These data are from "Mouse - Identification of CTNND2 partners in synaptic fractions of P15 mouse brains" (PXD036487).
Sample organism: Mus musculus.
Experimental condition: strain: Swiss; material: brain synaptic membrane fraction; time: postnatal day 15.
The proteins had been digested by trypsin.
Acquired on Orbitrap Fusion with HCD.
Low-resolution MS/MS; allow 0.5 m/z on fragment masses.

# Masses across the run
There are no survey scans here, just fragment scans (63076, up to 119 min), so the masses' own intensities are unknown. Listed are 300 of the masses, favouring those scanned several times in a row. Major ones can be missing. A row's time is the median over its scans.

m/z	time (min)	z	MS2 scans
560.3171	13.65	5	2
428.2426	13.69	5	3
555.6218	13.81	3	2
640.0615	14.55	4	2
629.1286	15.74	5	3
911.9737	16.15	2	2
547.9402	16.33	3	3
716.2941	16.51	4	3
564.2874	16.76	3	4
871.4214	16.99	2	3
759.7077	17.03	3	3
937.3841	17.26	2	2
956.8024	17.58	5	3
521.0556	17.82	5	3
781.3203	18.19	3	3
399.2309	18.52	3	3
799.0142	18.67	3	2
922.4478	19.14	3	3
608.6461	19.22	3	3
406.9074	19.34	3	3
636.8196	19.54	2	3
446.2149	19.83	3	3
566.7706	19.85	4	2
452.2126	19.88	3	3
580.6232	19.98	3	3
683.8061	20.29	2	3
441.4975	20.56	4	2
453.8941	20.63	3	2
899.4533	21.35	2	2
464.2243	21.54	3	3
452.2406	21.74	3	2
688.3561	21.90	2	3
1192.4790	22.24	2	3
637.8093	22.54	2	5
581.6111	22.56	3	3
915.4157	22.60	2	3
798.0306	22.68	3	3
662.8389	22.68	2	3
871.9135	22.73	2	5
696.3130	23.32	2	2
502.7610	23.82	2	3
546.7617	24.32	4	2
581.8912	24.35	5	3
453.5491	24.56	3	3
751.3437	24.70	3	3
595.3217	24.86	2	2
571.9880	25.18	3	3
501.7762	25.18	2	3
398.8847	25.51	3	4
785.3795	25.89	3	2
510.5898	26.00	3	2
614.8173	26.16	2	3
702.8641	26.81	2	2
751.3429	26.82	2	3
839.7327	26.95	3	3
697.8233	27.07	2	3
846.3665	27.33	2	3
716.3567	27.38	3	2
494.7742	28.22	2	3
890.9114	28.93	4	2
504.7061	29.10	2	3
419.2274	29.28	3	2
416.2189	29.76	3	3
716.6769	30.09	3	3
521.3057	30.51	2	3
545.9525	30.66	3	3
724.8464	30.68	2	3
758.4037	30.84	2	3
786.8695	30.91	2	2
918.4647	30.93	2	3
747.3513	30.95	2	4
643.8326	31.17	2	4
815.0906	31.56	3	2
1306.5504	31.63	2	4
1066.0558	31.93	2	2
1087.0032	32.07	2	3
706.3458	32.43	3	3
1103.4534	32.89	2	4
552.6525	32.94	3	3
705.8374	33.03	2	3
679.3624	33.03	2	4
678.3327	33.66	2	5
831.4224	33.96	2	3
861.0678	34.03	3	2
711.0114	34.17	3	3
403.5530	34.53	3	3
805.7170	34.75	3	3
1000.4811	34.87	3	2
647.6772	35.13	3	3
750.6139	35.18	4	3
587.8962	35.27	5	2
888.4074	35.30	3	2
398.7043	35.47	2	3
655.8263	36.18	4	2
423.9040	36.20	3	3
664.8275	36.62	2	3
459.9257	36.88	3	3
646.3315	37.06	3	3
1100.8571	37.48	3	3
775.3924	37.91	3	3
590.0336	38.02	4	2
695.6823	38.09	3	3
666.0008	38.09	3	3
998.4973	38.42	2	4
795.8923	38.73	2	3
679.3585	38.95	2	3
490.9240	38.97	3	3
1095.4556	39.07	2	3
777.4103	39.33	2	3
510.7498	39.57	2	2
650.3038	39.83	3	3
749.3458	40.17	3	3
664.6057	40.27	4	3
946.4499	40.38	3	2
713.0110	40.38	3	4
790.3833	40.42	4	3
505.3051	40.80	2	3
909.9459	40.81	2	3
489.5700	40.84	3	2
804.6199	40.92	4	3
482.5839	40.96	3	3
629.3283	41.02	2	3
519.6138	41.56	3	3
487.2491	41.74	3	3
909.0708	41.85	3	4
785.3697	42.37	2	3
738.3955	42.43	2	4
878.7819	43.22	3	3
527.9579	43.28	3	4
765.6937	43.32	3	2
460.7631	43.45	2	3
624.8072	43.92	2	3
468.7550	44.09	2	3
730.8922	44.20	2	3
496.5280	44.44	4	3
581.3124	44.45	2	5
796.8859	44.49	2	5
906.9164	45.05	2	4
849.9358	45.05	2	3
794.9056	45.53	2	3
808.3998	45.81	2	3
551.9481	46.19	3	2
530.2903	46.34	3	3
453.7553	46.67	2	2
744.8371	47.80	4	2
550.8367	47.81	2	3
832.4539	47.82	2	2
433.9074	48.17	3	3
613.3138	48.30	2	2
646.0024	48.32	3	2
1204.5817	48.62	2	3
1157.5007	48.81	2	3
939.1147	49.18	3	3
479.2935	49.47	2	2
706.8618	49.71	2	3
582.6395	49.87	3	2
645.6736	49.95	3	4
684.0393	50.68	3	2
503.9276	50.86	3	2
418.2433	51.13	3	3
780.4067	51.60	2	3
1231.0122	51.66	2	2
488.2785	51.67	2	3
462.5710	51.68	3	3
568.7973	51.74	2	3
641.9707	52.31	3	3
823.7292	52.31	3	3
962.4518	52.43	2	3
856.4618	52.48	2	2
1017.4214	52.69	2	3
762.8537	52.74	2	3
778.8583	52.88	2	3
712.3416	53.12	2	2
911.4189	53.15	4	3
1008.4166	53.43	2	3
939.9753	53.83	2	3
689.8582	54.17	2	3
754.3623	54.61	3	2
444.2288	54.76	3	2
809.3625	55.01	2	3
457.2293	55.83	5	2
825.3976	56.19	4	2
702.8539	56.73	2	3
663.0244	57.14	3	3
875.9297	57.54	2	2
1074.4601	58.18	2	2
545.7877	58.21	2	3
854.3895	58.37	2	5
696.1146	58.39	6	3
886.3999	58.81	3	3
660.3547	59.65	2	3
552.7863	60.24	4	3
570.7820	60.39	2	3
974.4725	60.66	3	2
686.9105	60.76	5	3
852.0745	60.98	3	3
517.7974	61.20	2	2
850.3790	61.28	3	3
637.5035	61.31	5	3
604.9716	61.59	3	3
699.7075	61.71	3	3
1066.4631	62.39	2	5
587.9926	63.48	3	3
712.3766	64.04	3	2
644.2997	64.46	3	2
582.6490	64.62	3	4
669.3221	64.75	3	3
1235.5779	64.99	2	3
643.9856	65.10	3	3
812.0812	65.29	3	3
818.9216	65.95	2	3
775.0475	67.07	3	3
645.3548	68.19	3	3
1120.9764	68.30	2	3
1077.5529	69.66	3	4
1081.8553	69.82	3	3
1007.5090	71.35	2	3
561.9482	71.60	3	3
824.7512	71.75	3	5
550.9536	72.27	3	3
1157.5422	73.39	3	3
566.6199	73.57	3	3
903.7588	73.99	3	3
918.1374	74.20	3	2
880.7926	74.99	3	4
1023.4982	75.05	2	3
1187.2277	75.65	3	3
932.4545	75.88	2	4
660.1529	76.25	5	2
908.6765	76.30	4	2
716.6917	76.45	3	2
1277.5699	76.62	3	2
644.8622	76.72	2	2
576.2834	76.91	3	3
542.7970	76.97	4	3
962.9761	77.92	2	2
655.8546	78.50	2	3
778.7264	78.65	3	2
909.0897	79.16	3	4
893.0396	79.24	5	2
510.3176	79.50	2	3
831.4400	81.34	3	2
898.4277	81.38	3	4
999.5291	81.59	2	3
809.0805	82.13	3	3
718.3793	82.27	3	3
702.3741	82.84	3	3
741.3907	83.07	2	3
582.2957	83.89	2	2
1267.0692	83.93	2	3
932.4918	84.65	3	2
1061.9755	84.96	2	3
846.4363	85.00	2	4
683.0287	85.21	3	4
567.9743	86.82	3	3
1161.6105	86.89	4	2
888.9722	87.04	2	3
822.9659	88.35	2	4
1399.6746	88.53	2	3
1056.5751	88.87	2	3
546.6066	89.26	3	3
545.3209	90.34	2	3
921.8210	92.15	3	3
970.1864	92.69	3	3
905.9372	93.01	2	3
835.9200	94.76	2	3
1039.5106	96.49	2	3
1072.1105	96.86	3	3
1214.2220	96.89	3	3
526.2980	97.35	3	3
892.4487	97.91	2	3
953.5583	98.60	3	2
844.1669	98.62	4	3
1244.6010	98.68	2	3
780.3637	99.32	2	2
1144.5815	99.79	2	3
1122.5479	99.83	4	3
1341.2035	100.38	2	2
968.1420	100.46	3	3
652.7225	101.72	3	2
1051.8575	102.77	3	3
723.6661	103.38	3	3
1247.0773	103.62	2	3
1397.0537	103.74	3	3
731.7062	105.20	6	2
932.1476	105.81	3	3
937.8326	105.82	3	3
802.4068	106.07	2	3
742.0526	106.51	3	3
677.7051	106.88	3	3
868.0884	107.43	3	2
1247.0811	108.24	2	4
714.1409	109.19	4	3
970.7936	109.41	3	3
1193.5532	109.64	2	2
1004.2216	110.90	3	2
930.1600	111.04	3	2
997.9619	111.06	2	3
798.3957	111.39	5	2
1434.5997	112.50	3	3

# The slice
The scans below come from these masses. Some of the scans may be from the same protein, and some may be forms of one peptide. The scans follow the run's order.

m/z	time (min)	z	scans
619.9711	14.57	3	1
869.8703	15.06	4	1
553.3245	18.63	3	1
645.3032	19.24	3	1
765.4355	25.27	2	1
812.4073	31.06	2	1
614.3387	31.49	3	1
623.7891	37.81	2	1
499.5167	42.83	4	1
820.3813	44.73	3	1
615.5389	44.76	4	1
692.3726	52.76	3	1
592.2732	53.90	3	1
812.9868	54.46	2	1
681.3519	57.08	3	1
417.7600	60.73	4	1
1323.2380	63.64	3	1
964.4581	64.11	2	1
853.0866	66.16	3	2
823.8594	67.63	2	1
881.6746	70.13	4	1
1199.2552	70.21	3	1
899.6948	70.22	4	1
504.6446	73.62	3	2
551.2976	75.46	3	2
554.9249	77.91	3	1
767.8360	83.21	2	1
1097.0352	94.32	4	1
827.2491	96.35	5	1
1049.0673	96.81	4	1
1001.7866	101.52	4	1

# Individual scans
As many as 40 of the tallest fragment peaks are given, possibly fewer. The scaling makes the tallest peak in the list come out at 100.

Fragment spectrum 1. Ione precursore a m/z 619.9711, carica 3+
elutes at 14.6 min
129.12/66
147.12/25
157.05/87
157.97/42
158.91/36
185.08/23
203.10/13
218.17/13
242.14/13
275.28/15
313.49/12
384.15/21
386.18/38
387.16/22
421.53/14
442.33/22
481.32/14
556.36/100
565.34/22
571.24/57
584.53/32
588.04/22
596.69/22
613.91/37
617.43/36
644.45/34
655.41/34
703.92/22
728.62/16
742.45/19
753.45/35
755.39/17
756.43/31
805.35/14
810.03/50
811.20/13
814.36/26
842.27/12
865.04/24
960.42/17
Annotated peaks:
y1 +K	147.12
y2 +A	218.17
y4 +PA	386.18
y6 +GQ	571.24
y8 +DQ	814.36
b4	442.33
b7 +PSE	755.39
b8 +S	842.27
b12++	644.45
y1-H2O	129.12
precursor-H2O+++	613.91
Best candidate: TLRAPSESSDDQGQPAAK, 0.99

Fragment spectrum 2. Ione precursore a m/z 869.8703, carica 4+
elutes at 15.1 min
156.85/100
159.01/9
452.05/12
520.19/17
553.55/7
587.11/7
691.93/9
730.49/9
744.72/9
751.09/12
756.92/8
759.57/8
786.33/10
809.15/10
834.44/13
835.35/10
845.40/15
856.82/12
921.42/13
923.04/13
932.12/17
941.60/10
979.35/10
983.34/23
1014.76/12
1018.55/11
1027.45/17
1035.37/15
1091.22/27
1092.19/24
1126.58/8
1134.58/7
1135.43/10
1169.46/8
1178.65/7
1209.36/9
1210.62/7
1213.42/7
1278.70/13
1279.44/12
Annotated peaks:
y6	520.19
y9 +SQV	834.44
y10 +S	921.42
y11 +N	1035.37
y13 +SS	1209.36
y20++	979.35
b19++	932.12
b20++ +C	983.34
b22++ +SQ	1091.22
b23++ +S	1134.58
b26++ +SSN	1278.70
y14-NH3	1279.44
b2-H2O	156.85
b19-H2O++	923.04
Best candidate: SSSSGSHQDSATSEGDRSVCSQSSSNSSQVTAGSGK, 0.90

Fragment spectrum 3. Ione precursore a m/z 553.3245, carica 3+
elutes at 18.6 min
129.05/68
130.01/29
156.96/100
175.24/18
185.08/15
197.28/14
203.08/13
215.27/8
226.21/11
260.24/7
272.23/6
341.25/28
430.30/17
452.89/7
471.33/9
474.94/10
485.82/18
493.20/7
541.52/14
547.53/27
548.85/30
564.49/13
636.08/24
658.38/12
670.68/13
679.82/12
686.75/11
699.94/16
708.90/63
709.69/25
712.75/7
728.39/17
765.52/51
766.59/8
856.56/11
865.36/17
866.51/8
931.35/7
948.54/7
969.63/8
Annotated peaks:
y2 +IK	260.24
y4 +PN	471.33
y7 +TRQ	856.56
y8 +I	969.63
y10++ +SA	564.49
y12++ +ST	658.38
y13++ +T	708.90
y14++ +L	765.52
b4	430.30
y1-H2O	129.05
b13++ or y13-H2O++	699.94
precursor-H2O+++	547.53
Best candidate: KLTSTSAITRQPNIK, 0.99

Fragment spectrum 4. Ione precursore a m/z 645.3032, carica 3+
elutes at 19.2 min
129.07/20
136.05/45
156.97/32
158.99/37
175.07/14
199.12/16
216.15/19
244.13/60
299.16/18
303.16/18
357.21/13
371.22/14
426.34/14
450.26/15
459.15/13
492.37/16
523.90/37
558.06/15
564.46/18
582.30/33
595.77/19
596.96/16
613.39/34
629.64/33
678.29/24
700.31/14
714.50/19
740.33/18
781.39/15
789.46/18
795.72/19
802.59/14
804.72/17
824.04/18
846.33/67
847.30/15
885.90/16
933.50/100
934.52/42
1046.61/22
Annotated peaks:
y1 +R	175.07
y4 +SST	450.26
y5 +Y	613.39
y6 +T	714.50
y12++	740.33
y13++ +E	804.72
y14++ +Y	885.90
b5++	357.21
y1-H2O	156.97
a2	299.16
imm. Y	136.05
Best candidate: YYEKEHEQLTYSSTR, 0.99

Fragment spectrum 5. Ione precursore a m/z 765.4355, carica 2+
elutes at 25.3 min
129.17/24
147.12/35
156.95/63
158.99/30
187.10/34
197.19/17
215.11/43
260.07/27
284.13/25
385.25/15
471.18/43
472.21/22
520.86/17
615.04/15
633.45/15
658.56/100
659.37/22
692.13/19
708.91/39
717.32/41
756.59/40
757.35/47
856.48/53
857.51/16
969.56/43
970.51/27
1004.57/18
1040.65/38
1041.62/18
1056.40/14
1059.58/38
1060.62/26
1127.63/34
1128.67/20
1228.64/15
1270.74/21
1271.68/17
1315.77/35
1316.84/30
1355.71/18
Relative to scan 3, the neutral mass is about 128.10 Da lighter. Recurring here: scan 3's y2, y4, y7, y8, y12++ and y13++.
Annotated peaks:
y1 +K	147.12
y2 +I	260.07
y4 +PN	471.18
y7 +TRQ	856.48
y8 +I	969.56
y9 +A	1040.65
y9++	520.86
y10 +S	1127.63
y11 +T	1228.64
y11++	615.04
y12 +S	1315.77
y12++	658.56
y13++ +T	708.91
b2 +LT	215.11
b10	1059.58
b12 +PN	1270.74
y1-H2O	129.17
b2-H2O	197.19
b3-H2O	284.13
b4-H2O	385.25
a2	187.10
a13	1355.71
precursor-H2O++	756.59
y7 iso1	857.51
y8 iso1	970.51
y9 iso1	1041.62
b10 iso1	1060.62
y10 iso1	1128.67
b12 iso1	1271.68
y12 iso1	1316.84
Best candidate: LTSTSAITRQPNIK, 0.99

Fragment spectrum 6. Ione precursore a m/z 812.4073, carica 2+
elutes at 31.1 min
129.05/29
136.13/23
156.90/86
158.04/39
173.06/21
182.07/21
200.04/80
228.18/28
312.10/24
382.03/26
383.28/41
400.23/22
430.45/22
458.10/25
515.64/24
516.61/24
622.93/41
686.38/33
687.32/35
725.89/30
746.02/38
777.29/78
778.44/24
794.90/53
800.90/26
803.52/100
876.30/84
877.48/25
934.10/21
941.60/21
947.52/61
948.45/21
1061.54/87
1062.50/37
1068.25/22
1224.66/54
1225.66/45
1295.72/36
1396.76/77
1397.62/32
Annotated peaks:
y7	777.29
y8 +V	876.30
y9 +A	947.52
y10 +N	1061.54
y11 +Y	1224.66
y12 +A	1295.72
y13 +T	1396.76
b2 +QV	228.18
b4 +TA	400.23
b3-NH3	312.10
b4-NH3	383.28
a2	200.04
precursor-H2O++	803.52
imm. Y	136.13
y7 iso1	778.44
y8 iso1	877.48
y9 iso1	948.45
y10 iso1	1062.50
y11 iso1	1225.66
y13 iso1	1397.62
Best candidate: QVTAYNAVNNSTVSR, 0.99

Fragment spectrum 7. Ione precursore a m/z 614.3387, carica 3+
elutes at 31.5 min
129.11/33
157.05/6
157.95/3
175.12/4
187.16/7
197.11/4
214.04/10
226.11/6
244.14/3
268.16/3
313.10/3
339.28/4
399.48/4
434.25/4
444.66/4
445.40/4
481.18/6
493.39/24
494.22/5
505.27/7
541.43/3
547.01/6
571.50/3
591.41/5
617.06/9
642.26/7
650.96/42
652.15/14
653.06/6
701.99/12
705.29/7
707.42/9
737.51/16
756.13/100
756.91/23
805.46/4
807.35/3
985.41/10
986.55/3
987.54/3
Annotated peaks:
y3++ +LIK	187.16
y5 +PA	541.43
b2 +RR	313.10
b3++ +I	214.04
b5++ +NH	339.28
b10++	650.96
y13-H2O++	756.13
b6-NH3	807.35
a1 or y1-H2O	129.11
Best candidate: RRINHFLCEMPALIK, 0.90

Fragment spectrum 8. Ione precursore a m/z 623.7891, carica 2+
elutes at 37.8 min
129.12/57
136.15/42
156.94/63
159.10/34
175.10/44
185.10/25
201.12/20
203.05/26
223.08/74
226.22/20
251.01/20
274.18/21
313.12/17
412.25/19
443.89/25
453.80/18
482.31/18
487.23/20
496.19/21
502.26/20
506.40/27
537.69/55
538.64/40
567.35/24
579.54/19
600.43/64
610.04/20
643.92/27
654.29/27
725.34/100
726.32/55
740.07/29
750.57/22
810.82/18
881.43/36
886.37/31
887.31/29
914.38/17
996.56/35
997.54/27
Annotated peaks:
y1 +R	175.10
y4 +SFS	496.19
y5 +A	567.35
y6 +S	654.29
y7 +A	725.34
y9 +GV	881.43
y10 +D	996.56
b2 +SY	251.01
a2	223.08
imm. Y	136.15
y7 iso1	726.32
y10 iso1	997.54
Best candidate: SYDGVASASFSR, 0.99

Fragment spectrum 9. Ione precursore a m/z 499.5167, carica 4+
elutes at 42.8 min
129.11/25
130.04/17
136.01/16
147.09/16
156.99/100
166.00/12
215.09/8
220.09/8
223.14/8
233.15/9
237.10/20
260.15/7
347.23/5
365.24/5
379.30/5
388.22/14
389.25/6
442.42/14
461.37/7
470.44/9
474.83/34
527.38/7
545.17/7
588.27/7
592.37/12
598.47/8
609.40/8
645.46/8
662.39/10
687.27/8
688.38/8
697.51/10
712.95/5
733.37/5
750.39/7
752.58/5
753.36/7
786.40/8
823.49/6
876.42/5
Annotated peaks:
y1 +K	147.09
y5	592.37
y6++ +H	365.24
y7 +F	876.42
y11++	645.46
b2 +VH	237.10
b8++	474.83
y1-H2O	129.11
Best candidate: VHLEQVDKAVFHMQSVK, 0.99

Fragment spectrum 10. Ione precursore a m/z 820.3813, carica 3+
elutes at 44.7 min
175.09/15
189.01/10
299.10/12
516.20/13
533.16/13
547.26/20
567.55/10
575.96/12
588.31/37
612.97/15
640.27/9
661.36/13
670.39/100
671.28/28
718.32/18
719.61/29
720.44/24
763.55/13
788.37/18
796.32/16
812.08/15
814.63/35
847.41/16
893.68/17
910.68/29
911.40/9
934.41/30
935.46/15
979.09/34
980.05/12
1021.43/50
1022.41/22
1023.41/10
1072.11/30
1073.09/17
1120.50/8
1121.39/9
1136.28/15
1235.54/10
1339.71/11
Annotated peaks:
y1 +R	175.09
y4 +NNI	516.20
y6 +SD	718.32
y7 +E	847.41
y8 +S	934.41
y9 +S	1021.43
y10 +V	1120.50
y11 +D	1235.54
y16++	910.68
y17++ +H	979.09
y18++ +W	1072.11
y19++ +Q	1136.28
b2 +ST	189.01
b5 +QWH	640.27
b6 +R	796.32
b9++ +PSL	547.26
b10++ +M	612.97
b11 +D	1339.71
b11++	670.39
b13++ +VS	763.55
b3-H2O	299.10
b11-H2O++	661.36
precursor-H2O+++	814.63
y8 iso1	935.46
y9 iso1	1022.41
Best candidate: STQWHRPSLMDVSSESDNNIR, 0.99

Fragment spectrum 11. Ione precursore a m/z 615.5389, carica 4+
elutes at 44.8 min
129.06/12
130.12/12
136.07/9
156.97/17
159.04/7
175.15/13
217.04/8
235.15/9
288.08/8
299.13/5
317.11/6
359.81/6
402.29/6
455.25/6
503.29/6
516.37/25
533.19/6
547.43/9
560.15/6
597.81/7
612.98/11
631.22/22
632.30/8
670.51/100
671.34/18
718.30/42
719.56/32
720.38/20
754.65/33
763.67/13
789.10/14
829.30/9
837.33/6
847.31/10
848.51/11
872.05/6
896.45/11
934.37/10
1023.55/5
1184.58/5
The same neutral mass as scan 10, in a different charge state and at about the same time. Shared peaks include that scan's b10++, b11++, b13++, y1, y4, y6, y7 and y8.
Annotated peaks:
y1 +R	175.15
y2 +I	288.08
y3 +N	402.29
y4 +N	516.37
y5 +D	631.22
y6 +S	718.30
y6++	359.81
y7 +E	847.31
y8 +S	934.37
b3 +STQ	317.11
b4 +W	503.29
b9++	547.43
b10++ +M	612.98
b11++ +D	670.51
b12++ +V	719.56
b13++ +S	763.67
y1-H2O	156.97
y7-H2O	829.30
b3-H2O	299.13
imm. W	159.04
y5 iso1	632.30
Best candidate: STQWHRPSLMDVSSESDNNIR, 0.99

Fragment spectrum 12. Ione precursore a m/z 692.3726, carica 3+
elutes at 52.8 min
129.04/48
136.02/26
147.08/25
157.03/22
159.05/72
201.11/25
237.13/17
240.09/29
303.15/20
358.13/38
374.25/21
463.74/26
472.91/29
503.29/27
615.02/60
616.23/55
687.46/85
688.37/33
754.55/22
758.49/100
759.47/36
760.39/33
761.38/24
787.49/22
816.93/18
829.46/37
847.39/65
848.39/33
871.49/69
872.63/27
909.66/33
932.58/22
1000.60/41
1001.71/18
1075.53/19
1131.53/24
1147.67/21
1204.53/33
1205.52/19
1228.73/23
Annotated peaks:
y1 +K	147.08
y3 +KV	374.25
y4 +E	503.29
y6 +AL	687.46
y7 +A	758.49
y8 +L	871.49
y9 +E	1000.60
y10 +M	1131.53
y11 +P	1228.73
y11++	615.02
y15++	816.93
y17++ +GK	909.66
b9	847.39
b10++ +P	472.91
b11 +M	1075.53
b12 +E	1204.53
y1-H2O	129.04
b3-H2O	240.09
b9-H2O	829.46
b10-H2O++	463.74
y6 iso1	688.37
b9 iso1	848.39
y8 iso1	872.63
y9 iso1	1001.71
b12 iso1	1205.52
Best candidate: GSLGKDTTSPMELAALEKVK, 0.99

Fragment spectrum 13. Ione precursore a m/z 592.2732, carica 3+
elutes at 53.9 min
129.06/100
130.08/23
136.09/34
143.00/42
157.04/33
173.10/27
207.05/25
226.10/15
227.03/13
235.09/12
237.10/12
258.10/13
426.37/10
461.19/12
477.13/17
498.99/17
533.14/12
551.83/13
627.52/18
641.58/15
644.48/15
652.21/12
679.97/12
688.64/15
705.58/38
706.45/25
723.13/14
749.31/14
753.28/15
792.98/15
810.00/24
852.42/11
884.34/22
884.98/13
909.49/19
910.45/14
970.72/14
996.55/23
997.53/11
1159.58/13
Annotated peaks:
y4	477.13
y6 +LD	705.58
y7 +F	852.42
y8 +G	909.49
y9 +S	996.55
y9++	498.99
y10 +Y	1159.58
y12++ +DT	688.64
y13++ +E	753.28
y14++ +N	810.00
b2 +GV	157.04
a2 or y1-H2O	129.06
imm. Y	136.09
y9 iso1	997.53
Best candidate: GVNEDTYSGFLDCARK, 0.99

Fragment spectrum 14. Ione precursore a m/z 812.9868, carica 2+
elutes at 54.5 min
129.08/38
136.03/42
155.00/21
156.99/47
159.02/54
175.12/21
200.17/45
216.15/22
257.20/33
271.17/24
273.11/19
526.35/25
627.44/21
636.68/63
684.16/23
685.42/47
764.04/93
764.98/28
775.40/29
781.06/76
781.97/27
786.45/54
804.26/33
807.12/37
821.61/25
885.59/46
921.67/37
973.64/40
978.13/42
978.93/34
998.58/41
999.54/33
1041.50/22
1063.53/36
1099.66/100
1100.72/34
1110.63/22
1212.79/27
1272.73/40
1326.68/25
Annotated peaks:
y6	685.42
y7 +T	786.45
y8 +V	885.59
y9 +L	998.58
y10 +T	1099.66
y11 +L	1212.79
y12 +N	1326.68
b2 +GA	129.08
b3 +A	200.17
b6 +VNL	526.35
b7 +T	627.44
y15-H2O++	775.40
b9-H2O	821.61
a4	271.17
precursor-H2O++	804.26
y9 iso1	999.54
y10 iso1	1100.72
Best candidate: GAAVNLTLVTPEKAIK, 0.99

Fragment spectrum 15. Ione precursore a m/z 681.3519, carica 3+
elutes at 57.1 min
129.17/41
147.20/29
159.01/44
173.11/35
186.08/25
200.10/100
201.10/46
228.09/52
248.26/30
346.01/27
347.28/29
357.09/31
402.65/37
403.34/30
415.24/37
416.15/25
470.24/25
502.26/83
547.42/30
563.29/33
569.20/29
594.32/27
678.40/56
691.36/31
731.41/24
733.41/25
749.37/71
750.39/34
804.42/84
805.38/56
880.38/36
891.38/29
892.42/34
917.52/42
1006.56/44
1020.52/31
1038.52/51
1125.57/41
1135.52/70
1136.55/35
Annotated peaks:
y1 +K	147.20
y2 +T	248.26
y3 +V	347.28
y5 +TV	547.42
y6 +M	678.40
y7 +A	749.37
y8 +M	880.38
y10 +GT	1038.52
y11 +S	1125.57
y11++	563.29
b8	804.42
b8++	402.65
b9 +L	917.52
y1-H2O	129.17
y7-H2O	731.41
y7 iso1	750.39
b8 iso1	805.38
Best candidate: LPHAGEAQLSGTMAMTVVTK, 0.99

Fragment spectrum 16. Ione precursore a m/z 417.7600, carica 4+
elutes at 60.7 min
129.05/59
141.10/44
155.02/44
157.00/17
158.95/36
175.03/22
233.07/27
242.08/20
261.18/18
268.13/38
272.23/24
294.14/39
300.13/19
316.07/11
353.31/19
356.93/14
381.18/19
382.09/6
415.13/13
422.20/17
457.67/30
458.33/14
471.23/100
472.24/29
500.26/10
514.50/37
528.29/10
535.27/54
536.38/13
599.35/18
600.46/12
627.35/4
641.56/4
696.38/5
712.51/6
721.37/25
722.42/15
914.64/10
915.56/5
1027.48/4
Annotated peaks:
y1 +R	175.03
y4 +PAK	471.23
y6 +IK	712.51
y6++	356.93
y8 +SD	914.64
y8++	457.67
y9 +L	1027.48
y9++	514.50
y10+++ +I	381.18
y11++ +L	627.35
b2 +IF	261.18
b4 +PG	415.13
b5 +L	528.29
b6 +I	641.56
b10++	535.27
y1-H2O	157.00
a2	233.07
a5	500.26
y5 or b11++	599.35
y4 iso1	472.24
y8 iso1	915.56
Best candidate: IFPGLILSDIKPAKR, 0.99

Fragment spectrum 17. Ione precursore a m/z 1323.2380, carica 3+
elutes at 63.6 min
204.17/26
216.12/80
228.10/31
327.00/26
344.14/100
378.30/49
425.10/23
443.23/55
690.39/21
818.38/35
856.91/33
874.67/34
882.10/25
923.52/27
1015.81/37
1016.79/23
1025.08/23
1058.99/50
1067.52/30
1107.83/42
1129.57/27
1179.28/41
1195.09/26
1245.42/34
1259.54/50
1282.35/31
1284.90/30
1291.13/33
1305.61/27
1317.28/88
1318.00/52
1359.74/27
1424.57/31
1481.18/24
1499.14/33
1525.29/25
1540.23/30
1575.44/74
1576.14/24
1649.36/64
Annotated peaks:
y4	378.30
y9	923.52
y22++	1129.57
y24++ +ME	1259.54
y27++ +DVD	1424.57
y28++ +N	1481.18
y30++ +TS	1575.44
b2 +SQ	216.12
b3 +Q	344.14
b4 +V	443.23
b7 +NNF	818.38
b4-H2O	425.10
Best candidate: SQQVNNFTSNDVDMETDHYSNGVGETSSNGFLNGSSK isolated at M+1, 0.80

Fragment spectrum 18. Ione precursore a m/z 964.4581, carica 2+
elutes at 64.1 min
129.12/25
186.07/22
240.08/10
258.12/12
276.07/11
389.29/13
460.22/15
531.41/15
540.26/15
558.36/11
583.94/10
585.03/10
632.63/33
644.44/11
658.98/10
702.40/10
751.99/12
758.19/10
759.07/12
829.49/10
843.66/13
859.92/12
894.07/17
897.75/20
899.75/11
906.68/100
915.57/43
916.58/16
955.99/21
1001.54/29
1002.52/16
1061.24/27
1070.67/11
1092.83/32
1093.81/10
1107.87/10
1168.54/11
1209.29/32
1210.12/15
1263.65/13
Annotated peaks:
y2 +EK	276.07
y3 +L	389.29
y4 +A	460.22
y5 +A	531.41
y6 +L	644.44
y9 +PME	1001.54
y10 +S(ph)	1168.54
y10++	585.03
b3 +GSL	258.12
b6 +GKD	558.36
y1-H2O	129.12
y10-H3PO4	1070.67
y16-H3PO4++	843.66
b3-H2O	240.08
b6-H2O	540.26
b9-H3PO4	829.49
precursor-H3PO4++	915.57
y9 iso1	1002.52
Best candidate: GSLGKDTTS(ph)PMELAALEK, 0.95

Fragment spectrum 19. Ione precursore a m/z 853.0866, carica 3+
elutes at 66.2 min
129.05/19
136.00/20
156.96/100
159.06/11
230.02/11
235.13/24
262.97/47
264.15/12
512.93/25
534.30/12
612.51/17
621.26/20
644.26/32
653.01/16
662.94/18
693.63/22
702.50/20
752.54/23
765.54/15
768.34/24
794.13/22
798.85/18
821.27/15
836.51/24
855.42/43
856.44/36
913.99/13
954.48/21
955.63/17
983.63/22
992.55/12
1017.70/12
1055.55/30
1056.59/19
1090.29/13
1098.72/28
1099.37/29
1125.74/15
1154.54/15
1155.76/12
Annotated peaks:
y5	534.30
y6 +S	621.26
y8 +SF	855.42
y9 +V	954.48
y10 +T	1055.55
y11 +V	1154.54
y21++	1098.72
b2 +DF	262.97
b12++	653.01
b13++ +V	702.50
a2	235.13
b12-H2O++ or b12-NH3++	644.26
y7 or b7	768.34
y9 iso1	955.63
y10 iso1	1056.59
Best candidate: DFVPGDHHVNVSVVTVSFSSSQGR, 0.90

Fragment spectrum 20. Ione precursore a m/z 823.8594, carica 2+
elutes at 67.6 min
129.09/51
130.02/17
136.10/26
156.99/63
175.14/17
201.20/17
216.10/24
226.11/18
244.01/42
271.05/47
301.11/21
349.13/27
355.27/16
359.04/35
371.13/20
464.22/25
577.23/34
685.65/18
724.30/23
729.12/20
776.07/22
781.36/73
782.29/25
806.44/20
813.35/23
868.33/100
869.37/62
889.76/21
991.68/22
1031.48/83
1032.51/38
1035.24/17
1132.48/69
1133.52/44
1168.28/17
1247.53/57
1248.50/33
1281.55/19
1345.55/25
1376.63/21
Compared with scan 13, the neutral mass is about 128.09 Da lighter. Recurring here: that scan's b2. Shifted by that mass: scan 13's y4 to 349.13 (y3 here), y6 to 577.23 (y5 here), y7 to 724.30 (y6 here), y8 to 781.36 (y7 here), y9 to 868.33 (y8 here).
Annotated peaks:
y1 +R	175.14
y3 +CA	349.13
y4 +D	464.22
y5 +L	577.23
y6 +F	724.30
y7 +G	781.36
y8 +S	868.33
y9 +Y	1031.48
y10 +T	1132.48
y11 +D	1247.53
y12 +E	1376.63
b2 +GV	156.99
b3 +N	271.05
b12-NH3	1281.55
a2	129.09
imm. Y	136.10
y7 iso1	782.29
y8 iso1	869.37
y9 iso1	1032.51
y10 iso1	1133.52
y11 iso1	1248.50
Best candidate: GVNEDTYSGFLDCAR, 0.99

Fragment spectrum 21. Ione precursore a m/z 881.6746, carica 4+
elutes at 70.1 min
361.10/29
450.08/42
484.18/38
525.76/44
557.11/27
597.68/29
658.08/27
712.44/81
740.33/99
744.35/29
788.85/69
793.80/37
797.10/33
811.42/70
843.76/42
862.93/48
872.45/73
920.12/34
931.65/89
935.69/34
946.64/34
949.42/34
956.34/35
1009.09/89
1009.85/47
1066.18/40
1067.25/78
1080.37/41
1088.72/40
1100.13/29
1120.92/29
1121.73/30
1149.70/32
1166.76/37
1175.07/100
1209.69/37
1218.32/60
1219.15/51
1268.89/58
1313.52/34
Annotated peaks: no ion series assigned
Best candidate: no peptide assigned

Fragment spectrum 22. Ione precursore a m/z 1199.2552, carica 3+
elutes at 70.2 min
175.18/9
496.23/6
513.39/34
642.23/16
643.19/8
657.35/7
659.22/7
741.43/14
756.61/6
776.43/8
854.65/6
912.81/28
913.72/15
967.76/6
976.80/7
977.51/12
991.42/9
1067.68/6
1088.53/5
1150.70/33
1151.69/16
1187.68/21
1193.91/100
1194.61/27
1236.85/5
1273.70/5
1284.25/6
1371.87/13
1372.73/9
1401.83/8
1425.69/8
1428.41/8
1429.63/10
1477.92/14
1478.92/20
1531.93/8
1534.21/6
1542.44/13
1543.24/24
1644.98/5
Annotated peaks:
y1 +R	175.18
y4 +PQI	513.39
y5 +E	642.23
y6 +V	741.43
y7 +L	854.65
y8 +H	991.42
y17++	912.81
y19++ +GA	976.80
y27++	1425.69
b14	1644.98
b26++	1371.87
b27++ +L	1428.41
b28++ +V	1477.92
b29++ +E	1542.44
y19-H2O++	967.76
y5 iso1	643.19
Best candidate: TTTWTRPIMQLAEDGASGSATNSNNHLVEPQIR, 0.90

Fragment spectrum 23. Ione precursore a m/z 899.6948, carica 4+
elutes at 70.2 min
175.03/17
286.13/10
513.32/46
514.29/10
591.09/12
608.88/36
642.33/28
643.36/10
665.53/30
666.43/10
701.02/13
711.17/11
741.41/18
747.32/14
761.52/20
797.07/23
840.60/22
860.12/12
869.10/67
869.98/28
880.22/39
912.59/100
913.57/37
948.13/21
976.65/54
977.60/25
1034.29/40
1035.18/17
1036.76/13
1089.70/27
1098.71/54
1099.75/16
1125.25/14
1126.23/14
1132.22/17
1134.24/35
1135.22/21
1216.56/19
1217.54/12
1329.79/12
Same neutral mass as scan 22, in a different charge state and at about the same time. The peaks in common include scan 22's y1, y4, y5, y6, y17++ and y19++.
Annotated peaks:
y1 +R	175.03
y4 +PQI	513.32
y5 +E	642.33
y6 +V	741.41
y13++	761.52
y14++ +A	797.07
y15++ +S	840.60
y16++ +G	869.10
y17++ +S	912.59
y18++ +A	948.13
y19++ +G	976.65
y20++ +D	1034.29
y21++ +E	1098.71
y22++ +A	1134.24
y31+++	1132.22
b6	747.32
b10	1216.56
b11 +L	1329.79
b11++	665.53
b12++ +A	701.02
y16-H2O++	860.12
y21-H2O++	1089.70
y22-H2O++	1125.25
b3-H2O	286.13
b10++ or y17+++	608.88
y4 iso1	514.29
y5 iso1	643.36
b10 iso1	1217.54
Best candidate: TTTWTRPIMQLAEDGASGSATNSNNHLVEPQIR, 0.99

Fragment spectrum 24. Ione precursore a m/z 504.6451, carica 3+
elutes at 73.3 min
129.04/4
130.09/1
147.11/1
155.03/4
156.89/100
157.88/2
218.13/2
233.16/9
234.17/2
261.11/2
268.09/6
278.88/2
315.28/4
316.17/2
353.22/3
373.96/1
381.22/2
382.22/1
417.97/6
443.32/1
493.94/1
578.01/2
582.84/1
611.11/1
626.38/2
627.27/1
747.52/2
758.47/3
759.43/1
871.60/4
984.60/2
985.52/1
Compared with scan 16, the neutral mass is about 156.10 Da lighter. The peaks in common include scan 16's b2. Shifted by that mass: scan 16's y4 to 315.28 (y3 here), y8 to 758.47 (y7 here), y9 to 871.60 (y8 here).
Annotated peaks:
y3 +PAK	315.28
y7	758.47
y8 +L	871.60
y9 +I	984.60
y12++ +PGL	626.38
y12+++	417.97
b2 +IF	261.11
y1-H2O	129.04
a2	233.16
y7 iso1	759.43
y9 iso1	985.52
Best candidate: IFPGLILSDIKPAK, 0.99

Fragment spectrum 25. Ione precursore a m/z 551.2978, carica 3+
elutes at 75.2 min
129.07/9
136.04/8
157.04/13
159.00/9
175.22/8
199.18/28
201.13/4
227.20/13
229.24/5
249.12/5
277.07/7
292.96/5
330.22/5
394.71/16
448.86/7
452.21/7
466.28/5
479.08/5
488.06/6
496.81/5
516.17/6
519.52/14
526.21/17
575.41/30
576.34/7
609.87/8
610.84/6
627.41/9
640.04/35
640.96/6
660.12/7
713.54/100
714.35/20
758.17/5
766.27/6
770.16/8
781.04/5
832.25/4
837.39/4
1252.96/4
Annotated peaks:
y1 +R	175.22
y5++	330.22
y6++ +E	394.71
y7++ +D	452.21
y8++ +F	526.21
y9++ +V	575.41
y10++ +E	640.04
y11++ +F	713.54
y12++ +L	770.16
b2 +IL	227.20
y1-H2O	157.04
a2	199.18
Best candidate: ILFEVFDENRLTR, 0.50; LLFEVFDENRLTR, 0.50
Mass alone cannot separate the I and L versions.

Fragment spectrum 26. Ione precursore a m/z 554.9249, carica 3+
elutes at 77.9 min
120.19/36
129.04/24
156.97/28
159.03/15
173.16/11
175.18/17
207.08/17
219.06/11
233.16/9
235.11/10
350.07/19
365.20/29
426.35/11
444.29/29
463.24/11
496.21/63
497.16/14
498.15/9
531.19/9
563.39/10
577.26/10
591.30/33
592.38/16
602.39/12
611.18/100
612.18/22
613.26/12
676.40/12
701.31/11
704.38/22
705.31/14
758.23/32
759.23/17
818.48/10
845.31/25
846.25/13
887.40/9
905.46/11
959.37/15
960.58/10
Annotated peaks:
y1 +R	175.18
y3 +SC	365.20
y4 +M	496.21
y5 +D	611.18
y6 +F	758.23
y7 +S	845.31
y8 +N	959.37
b5	591.30
b6 +L	704.38
b7 +N	818.48
b8 +S	905.46
a6	676.40
b4 or b8-H2O++	444.29
imm. F	120.19
y4 iso1	497.16
b5 iso1	592.38
y5 iso1	612.18
y6 iso1	759.23
y7 iso1	846.25
Best candidate: KISDFLNSFDMSCR, 0.99

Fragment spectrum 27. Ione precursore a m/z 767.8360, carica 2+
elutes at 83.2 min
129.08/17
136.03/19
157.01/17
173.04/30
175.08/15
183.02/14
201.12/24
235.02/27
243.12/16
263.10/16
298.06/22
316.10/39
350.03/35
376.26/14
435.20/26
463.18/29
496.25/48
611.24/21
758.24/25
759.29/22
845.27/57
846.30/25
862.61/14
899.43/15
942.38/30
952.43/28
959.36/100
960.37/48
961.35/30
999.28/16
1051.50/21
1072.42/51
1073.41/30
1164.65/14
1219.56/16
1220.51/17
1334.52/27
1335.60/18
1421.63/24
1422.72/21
Against scan 26, this peptide measures about 128.10 Da lighter. Recurring here: that scan's y1, y4, y5, y6, y7 and y8. Shifted by that mass: scan 26's b5 to 463.18 (b4 here).
Annotated peaks:
y1 +R	175.08
y4 +MSC	496.25
y5 +D	611.24
y6 +F	758.24
y7 +S	845.27
y8 +N	959.36
y9 +L	1072.42
y10 +F	1219.56
y11 +D	1334.52
y12 +S	1421.63
b2 +IS	201.12
b3 +D	316.10
b4 +F	463.18
y1-H2O	157.01
y8-NH3	942.38
b2-H2O	183.02
b3-H2O	298.06
a2	173.04
a4	435.20
y7 iso1	846.30
y8 iso1	960.37
y9 iso1	1073.41
y11 iso1	1335.60
y12 iso1	1422.72
Best candidate: ISDFLNSFDMSCR, 0.99

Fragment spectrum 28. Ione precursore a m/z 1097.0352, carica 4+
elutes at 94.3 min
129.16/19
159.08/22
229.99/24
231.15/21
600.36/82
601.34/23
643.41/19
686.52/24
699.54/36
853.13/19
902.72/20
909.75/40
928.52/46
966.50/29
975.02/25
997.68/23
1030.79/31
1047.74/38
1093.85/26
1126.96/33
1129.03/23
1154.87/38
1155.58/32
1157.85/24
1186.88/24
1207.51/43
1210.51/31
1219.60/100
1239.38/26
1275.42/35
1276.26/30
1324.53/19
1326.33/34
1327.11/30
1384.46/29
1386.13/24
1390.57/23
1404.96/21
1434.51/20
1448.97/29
Annotated peaks:
y5	600.36
y6 +V	699.54
y11	1186.88
y12++ +V	643.41
y19++	1047.74
y21++ +IT	1154.87
y23++ +LE	1275.42
y24++ +T	1326.33
y26++ +TD	1434.51
b17++	975.02
y1-H2O	129.16
b12-H2O++	686.52
y22++ or y33+++	1219.60
imm. W	159.08
y5 iso1	601.34
Best candidate: STWIKNQDDSLTETDTLEITDQDMFGDVSTSLVVPEKVK, 0.90

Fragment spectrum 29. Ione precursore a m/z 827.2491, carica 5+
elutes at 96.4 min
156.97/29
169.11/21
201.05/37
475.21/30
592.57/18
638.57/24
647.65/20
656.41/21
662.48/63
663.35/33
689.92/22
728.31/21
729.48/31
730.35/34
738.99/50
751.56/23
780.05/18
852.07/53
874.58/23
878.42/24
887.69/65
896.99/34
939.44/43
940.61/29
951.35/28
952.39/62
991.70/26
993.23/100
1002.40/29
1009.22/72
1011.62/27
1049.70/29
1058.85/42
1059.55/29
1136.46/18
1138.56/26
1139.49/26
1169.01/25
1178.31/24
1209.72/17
Annotated peaks:
y4	475.21
y8	939.44
y12++	662.48
y19++	1009.22
b12++	738.99
b14++ +PE	852.07
b15++ +A	887.69
b17++ +QT	1002.40
b18++ +L	1058.85
b21++ +PAA	1178.31
b18-H2O++	1049.70
b16++ or y18-H2O++	951.35
y10 or b9	1139.49
b21-H2O++ or y32+++	1169.01
y8 iso1	940.61
Best candidate: KLQEELERLHTVPEAQTLPAAPDLEALSLSTLYSIQK, 0.90

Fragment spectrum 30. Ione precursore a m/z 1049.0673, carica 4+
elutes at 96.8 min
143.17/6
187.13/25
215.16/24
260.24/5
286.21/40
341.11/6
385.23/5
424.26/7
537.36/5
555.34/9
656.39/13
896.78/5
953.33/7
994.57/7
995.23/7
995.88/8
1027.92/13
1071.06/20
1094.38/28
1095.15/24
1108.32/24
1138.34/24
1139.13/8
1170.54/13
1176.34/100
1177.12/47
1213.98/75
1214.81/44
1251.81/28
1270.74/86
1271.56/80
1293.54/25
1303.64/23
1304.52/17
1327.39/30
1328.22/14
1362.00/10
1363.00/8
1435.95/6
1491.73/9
Annotated peaks:
y2 +IK	260.24
y6	656.39
y17++	896.78
y18++ +L	953.33
y25++	1293.54
y26++ +H	1362.00
y28++ +MQ	1491.73
y29+++ +V	1027.92
y30+++ +E	1071.06
y32+++ +MA	1138.34
y33+++ +N	1176.34
y34+++ +I	1213.98
y35+++ +L	1251.81
y36+++ +G	1270.74
y37+++ +V	1303.64
y38+++ +A	1327.39
b2 +TL	215.16
b3 +A	286.21
b4 +V	385.23
b6 +GL	555.34
b5-H2O	424.26
b6-H2O	537.36
a2	187.13
y31+++ or y21++	1094.38
Best candidate: TLAVGLINMAEVMQHPNEGALVLGLHSNVKDVSVPVAEIK, 0.90

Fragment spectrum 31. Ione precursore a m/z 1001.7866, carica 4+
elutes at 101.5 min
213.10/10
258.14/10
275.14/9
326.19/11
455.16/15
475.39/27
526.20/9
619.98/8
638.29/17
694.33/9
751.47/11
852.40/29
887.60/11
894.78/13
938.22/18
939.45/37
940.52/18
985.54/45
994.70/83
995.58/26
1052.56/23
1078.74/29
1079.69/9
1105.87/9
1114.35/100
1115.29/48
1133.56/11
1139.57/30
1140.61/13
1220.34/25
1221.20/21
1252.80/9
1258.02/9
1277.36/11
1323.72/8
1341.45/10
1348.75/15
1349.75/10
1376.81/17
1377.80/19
Compared with scan 29, this peptide measures about 128.09 Da lighter. Recurring here: that scan's y8. Shifted by that mass, divided by the ion's charge: scan 29's b17++ to 938.22 (b16++ here), b18++ to 994.70 (b17++ here), b21++ to 1114.35 (b20++ here).
Annotated peaks:
y2 +QK	275.14
y5 +YSI	638.29
y6 +L	751.47
y7 +T	852.40
y8 +S	939.45
y9 +L	1052.56
y10 +S	1139.57
y11 +L	1252.80
y12 +A	1323.72
b11	1348.75
b15++	887.60
b16++ +T	938.22
b17++ +L	994.70
b19++ +PA	1078.74
b20++ +A	1114.35
b22++ +PD	1220.34
b24++ +LE	1341.45
b24+++	894.78
b25++ +A	1376.81
y2-NH3	258.14
y8 iso1	940.52
y10 iso1	1140.61
b11 iso1	1349.75
Best candidate: LQEELERLHTVPEAQTLPAAPDLEALSLSTLYSIQK, 0.99

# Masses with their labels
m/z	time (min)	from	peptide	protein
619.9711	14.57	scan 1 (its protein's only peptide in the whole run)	TLRAPSESSDDQGQPAAK	Igsf9b (rests on one peptide)
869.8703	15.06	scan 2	SSSSGSHQDSATSEGDRSVCSQSSSNSSQVTAGSGK	Cdkn2aip
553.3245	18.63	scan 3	KLTSTSAITRQPNIK	Pacs1
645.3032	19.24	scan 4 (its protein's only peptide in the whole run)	YYEKEHEQLTYSSTR	Epha6 (rests on one peptide)
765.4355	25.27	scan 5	LTSTSAITRQPNIK	Pacs1
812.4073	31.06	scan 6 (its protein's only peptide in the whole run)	QVTAYNAVNNSTVSR	Plxna4 (rests on one peptide)
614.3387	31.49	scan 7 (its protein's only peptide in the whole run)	RRINHFLCEMPALIK	Or2w4 (rests on one peptide)
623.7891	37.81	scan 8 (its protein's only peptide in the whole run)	SYDGVASASFSR	Trhde (rests on one peptide)
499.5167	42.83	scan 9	VHLEQVDKAVFHMQSVK	Unk
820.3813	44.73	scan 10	STQWHRPSLMDVSSESDNNIR	Nedd4l
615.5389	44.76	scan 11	STQWHRPSLMDVSSESDNNIR	Nedd4l
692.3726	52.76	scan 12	GSLGKDTTSPMELAALEKVK	Pacs1
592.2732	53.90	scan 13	GVNEDTYSGFLDCARK	Slc25a22
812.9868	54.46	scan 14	GAAVNLTLVTPEKAIK	Slc25a22 (or a close relative)
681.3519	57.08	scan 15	LPHAGEAQLSGTMAMTVVTK	Pacs1
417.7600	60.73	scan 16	IFPGLILSDIKPAKR	Adcy1
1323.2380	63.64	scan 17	SQQVNNFTSNDVDMETDHYSNGVGETSSNGFLNGSSK isolated at M+1 (uncertain)	Ranbp9, if the peptide is right
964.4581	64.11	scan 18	GSLGKDTTS(ph)PMELAALEK	Pacs1
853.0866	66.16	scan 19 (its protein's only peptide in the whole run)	DFVPGDHHVNVSVVTVSFSSSQGR	Mbp (rests on one peptide)
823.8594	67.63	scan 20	GVNEDTYSGFLDCAR	Slc25a22
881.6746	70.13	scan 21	unlabelled	-
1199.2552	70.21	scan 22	TTTWTRPIMQLAEDGASGSATNSNNHLVEPQIR	Nedd4l
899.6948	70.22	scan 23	TTTWTRPIMQLAEDGASGSATNSNNHLVEPQIR	Nedd4l
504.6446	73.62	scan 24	IFPGLILSDIKPAK	Adcy1
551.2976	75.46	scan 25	ILFEVFDENRLTR (I or L uncertain)	Nedd4l (or a close relative)
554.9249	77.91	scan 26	KISDFLNSFDMSCR	Brk1
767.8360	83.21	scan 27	ISDFLNSFDMSCR	Brk1
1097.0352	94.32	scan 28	STWIKNQDDSLTETDTLEITDQDMFGDVSTSLVVPEKVK	Pacs1
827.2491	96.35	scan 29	KLQEELERLHTVPEAQTLPAAPDLEALSLSTLYSIQK	Unk
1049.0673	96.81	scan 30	TLAVGLINMAEVMQHPNEGALVLGLHSNVKDVSVPVAEIK	Pacs1
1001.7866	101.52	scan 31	LQEELERLHTVPEAQTLPAAPDLEALSLSTLYSIQK	Unk

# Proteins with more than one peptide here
- Scans 3, 5, 12, 15, 18, 28 and 30: 7 peptides of Phosphofurin acidic cluster sorting protein 1 (Pacs1, Q8K212). These scans cover residues 208-247, 315-329, 420-478 and 859-878 of its 961 residues.
- Scans 9, 29 and 31: 3 peptides of RING finger protein unkempt homolog (Unk, Q8BL48). These scans cover residues 712-748 and 752-768 of its 810 residues.
- Scans 10, 11, 22, 23 and 25: 3 peptides of E3 ubiquitin-protein ligase NEDD4-like (Nedd4l, Q8CFI0). These scans cover residues 117-129, 246-266 and 439-471 of its 1004 residues. 1 of the peptides could also come from a close relative.
- Scans 13, 14 and 20: 3 peptides of Mitochondrial glutamate carrier 1 (Slc25a22, Q9D6M3). These scans cover residues 68-83 and 259-274 of its 323 residues. 1 of the peptides could also come from a close relative.
- Scans 16 and 24: 2 peptides of Adenylate cyclase type 1 (Adcy1, O88444). These scans cover residues 483-497 of its 1118 residues.
- Scans 26 and 27: 2 peptides of Protein BRICK1 (Brk1, Q91VR8). These scans cover residues 31-44 of its 75 residues.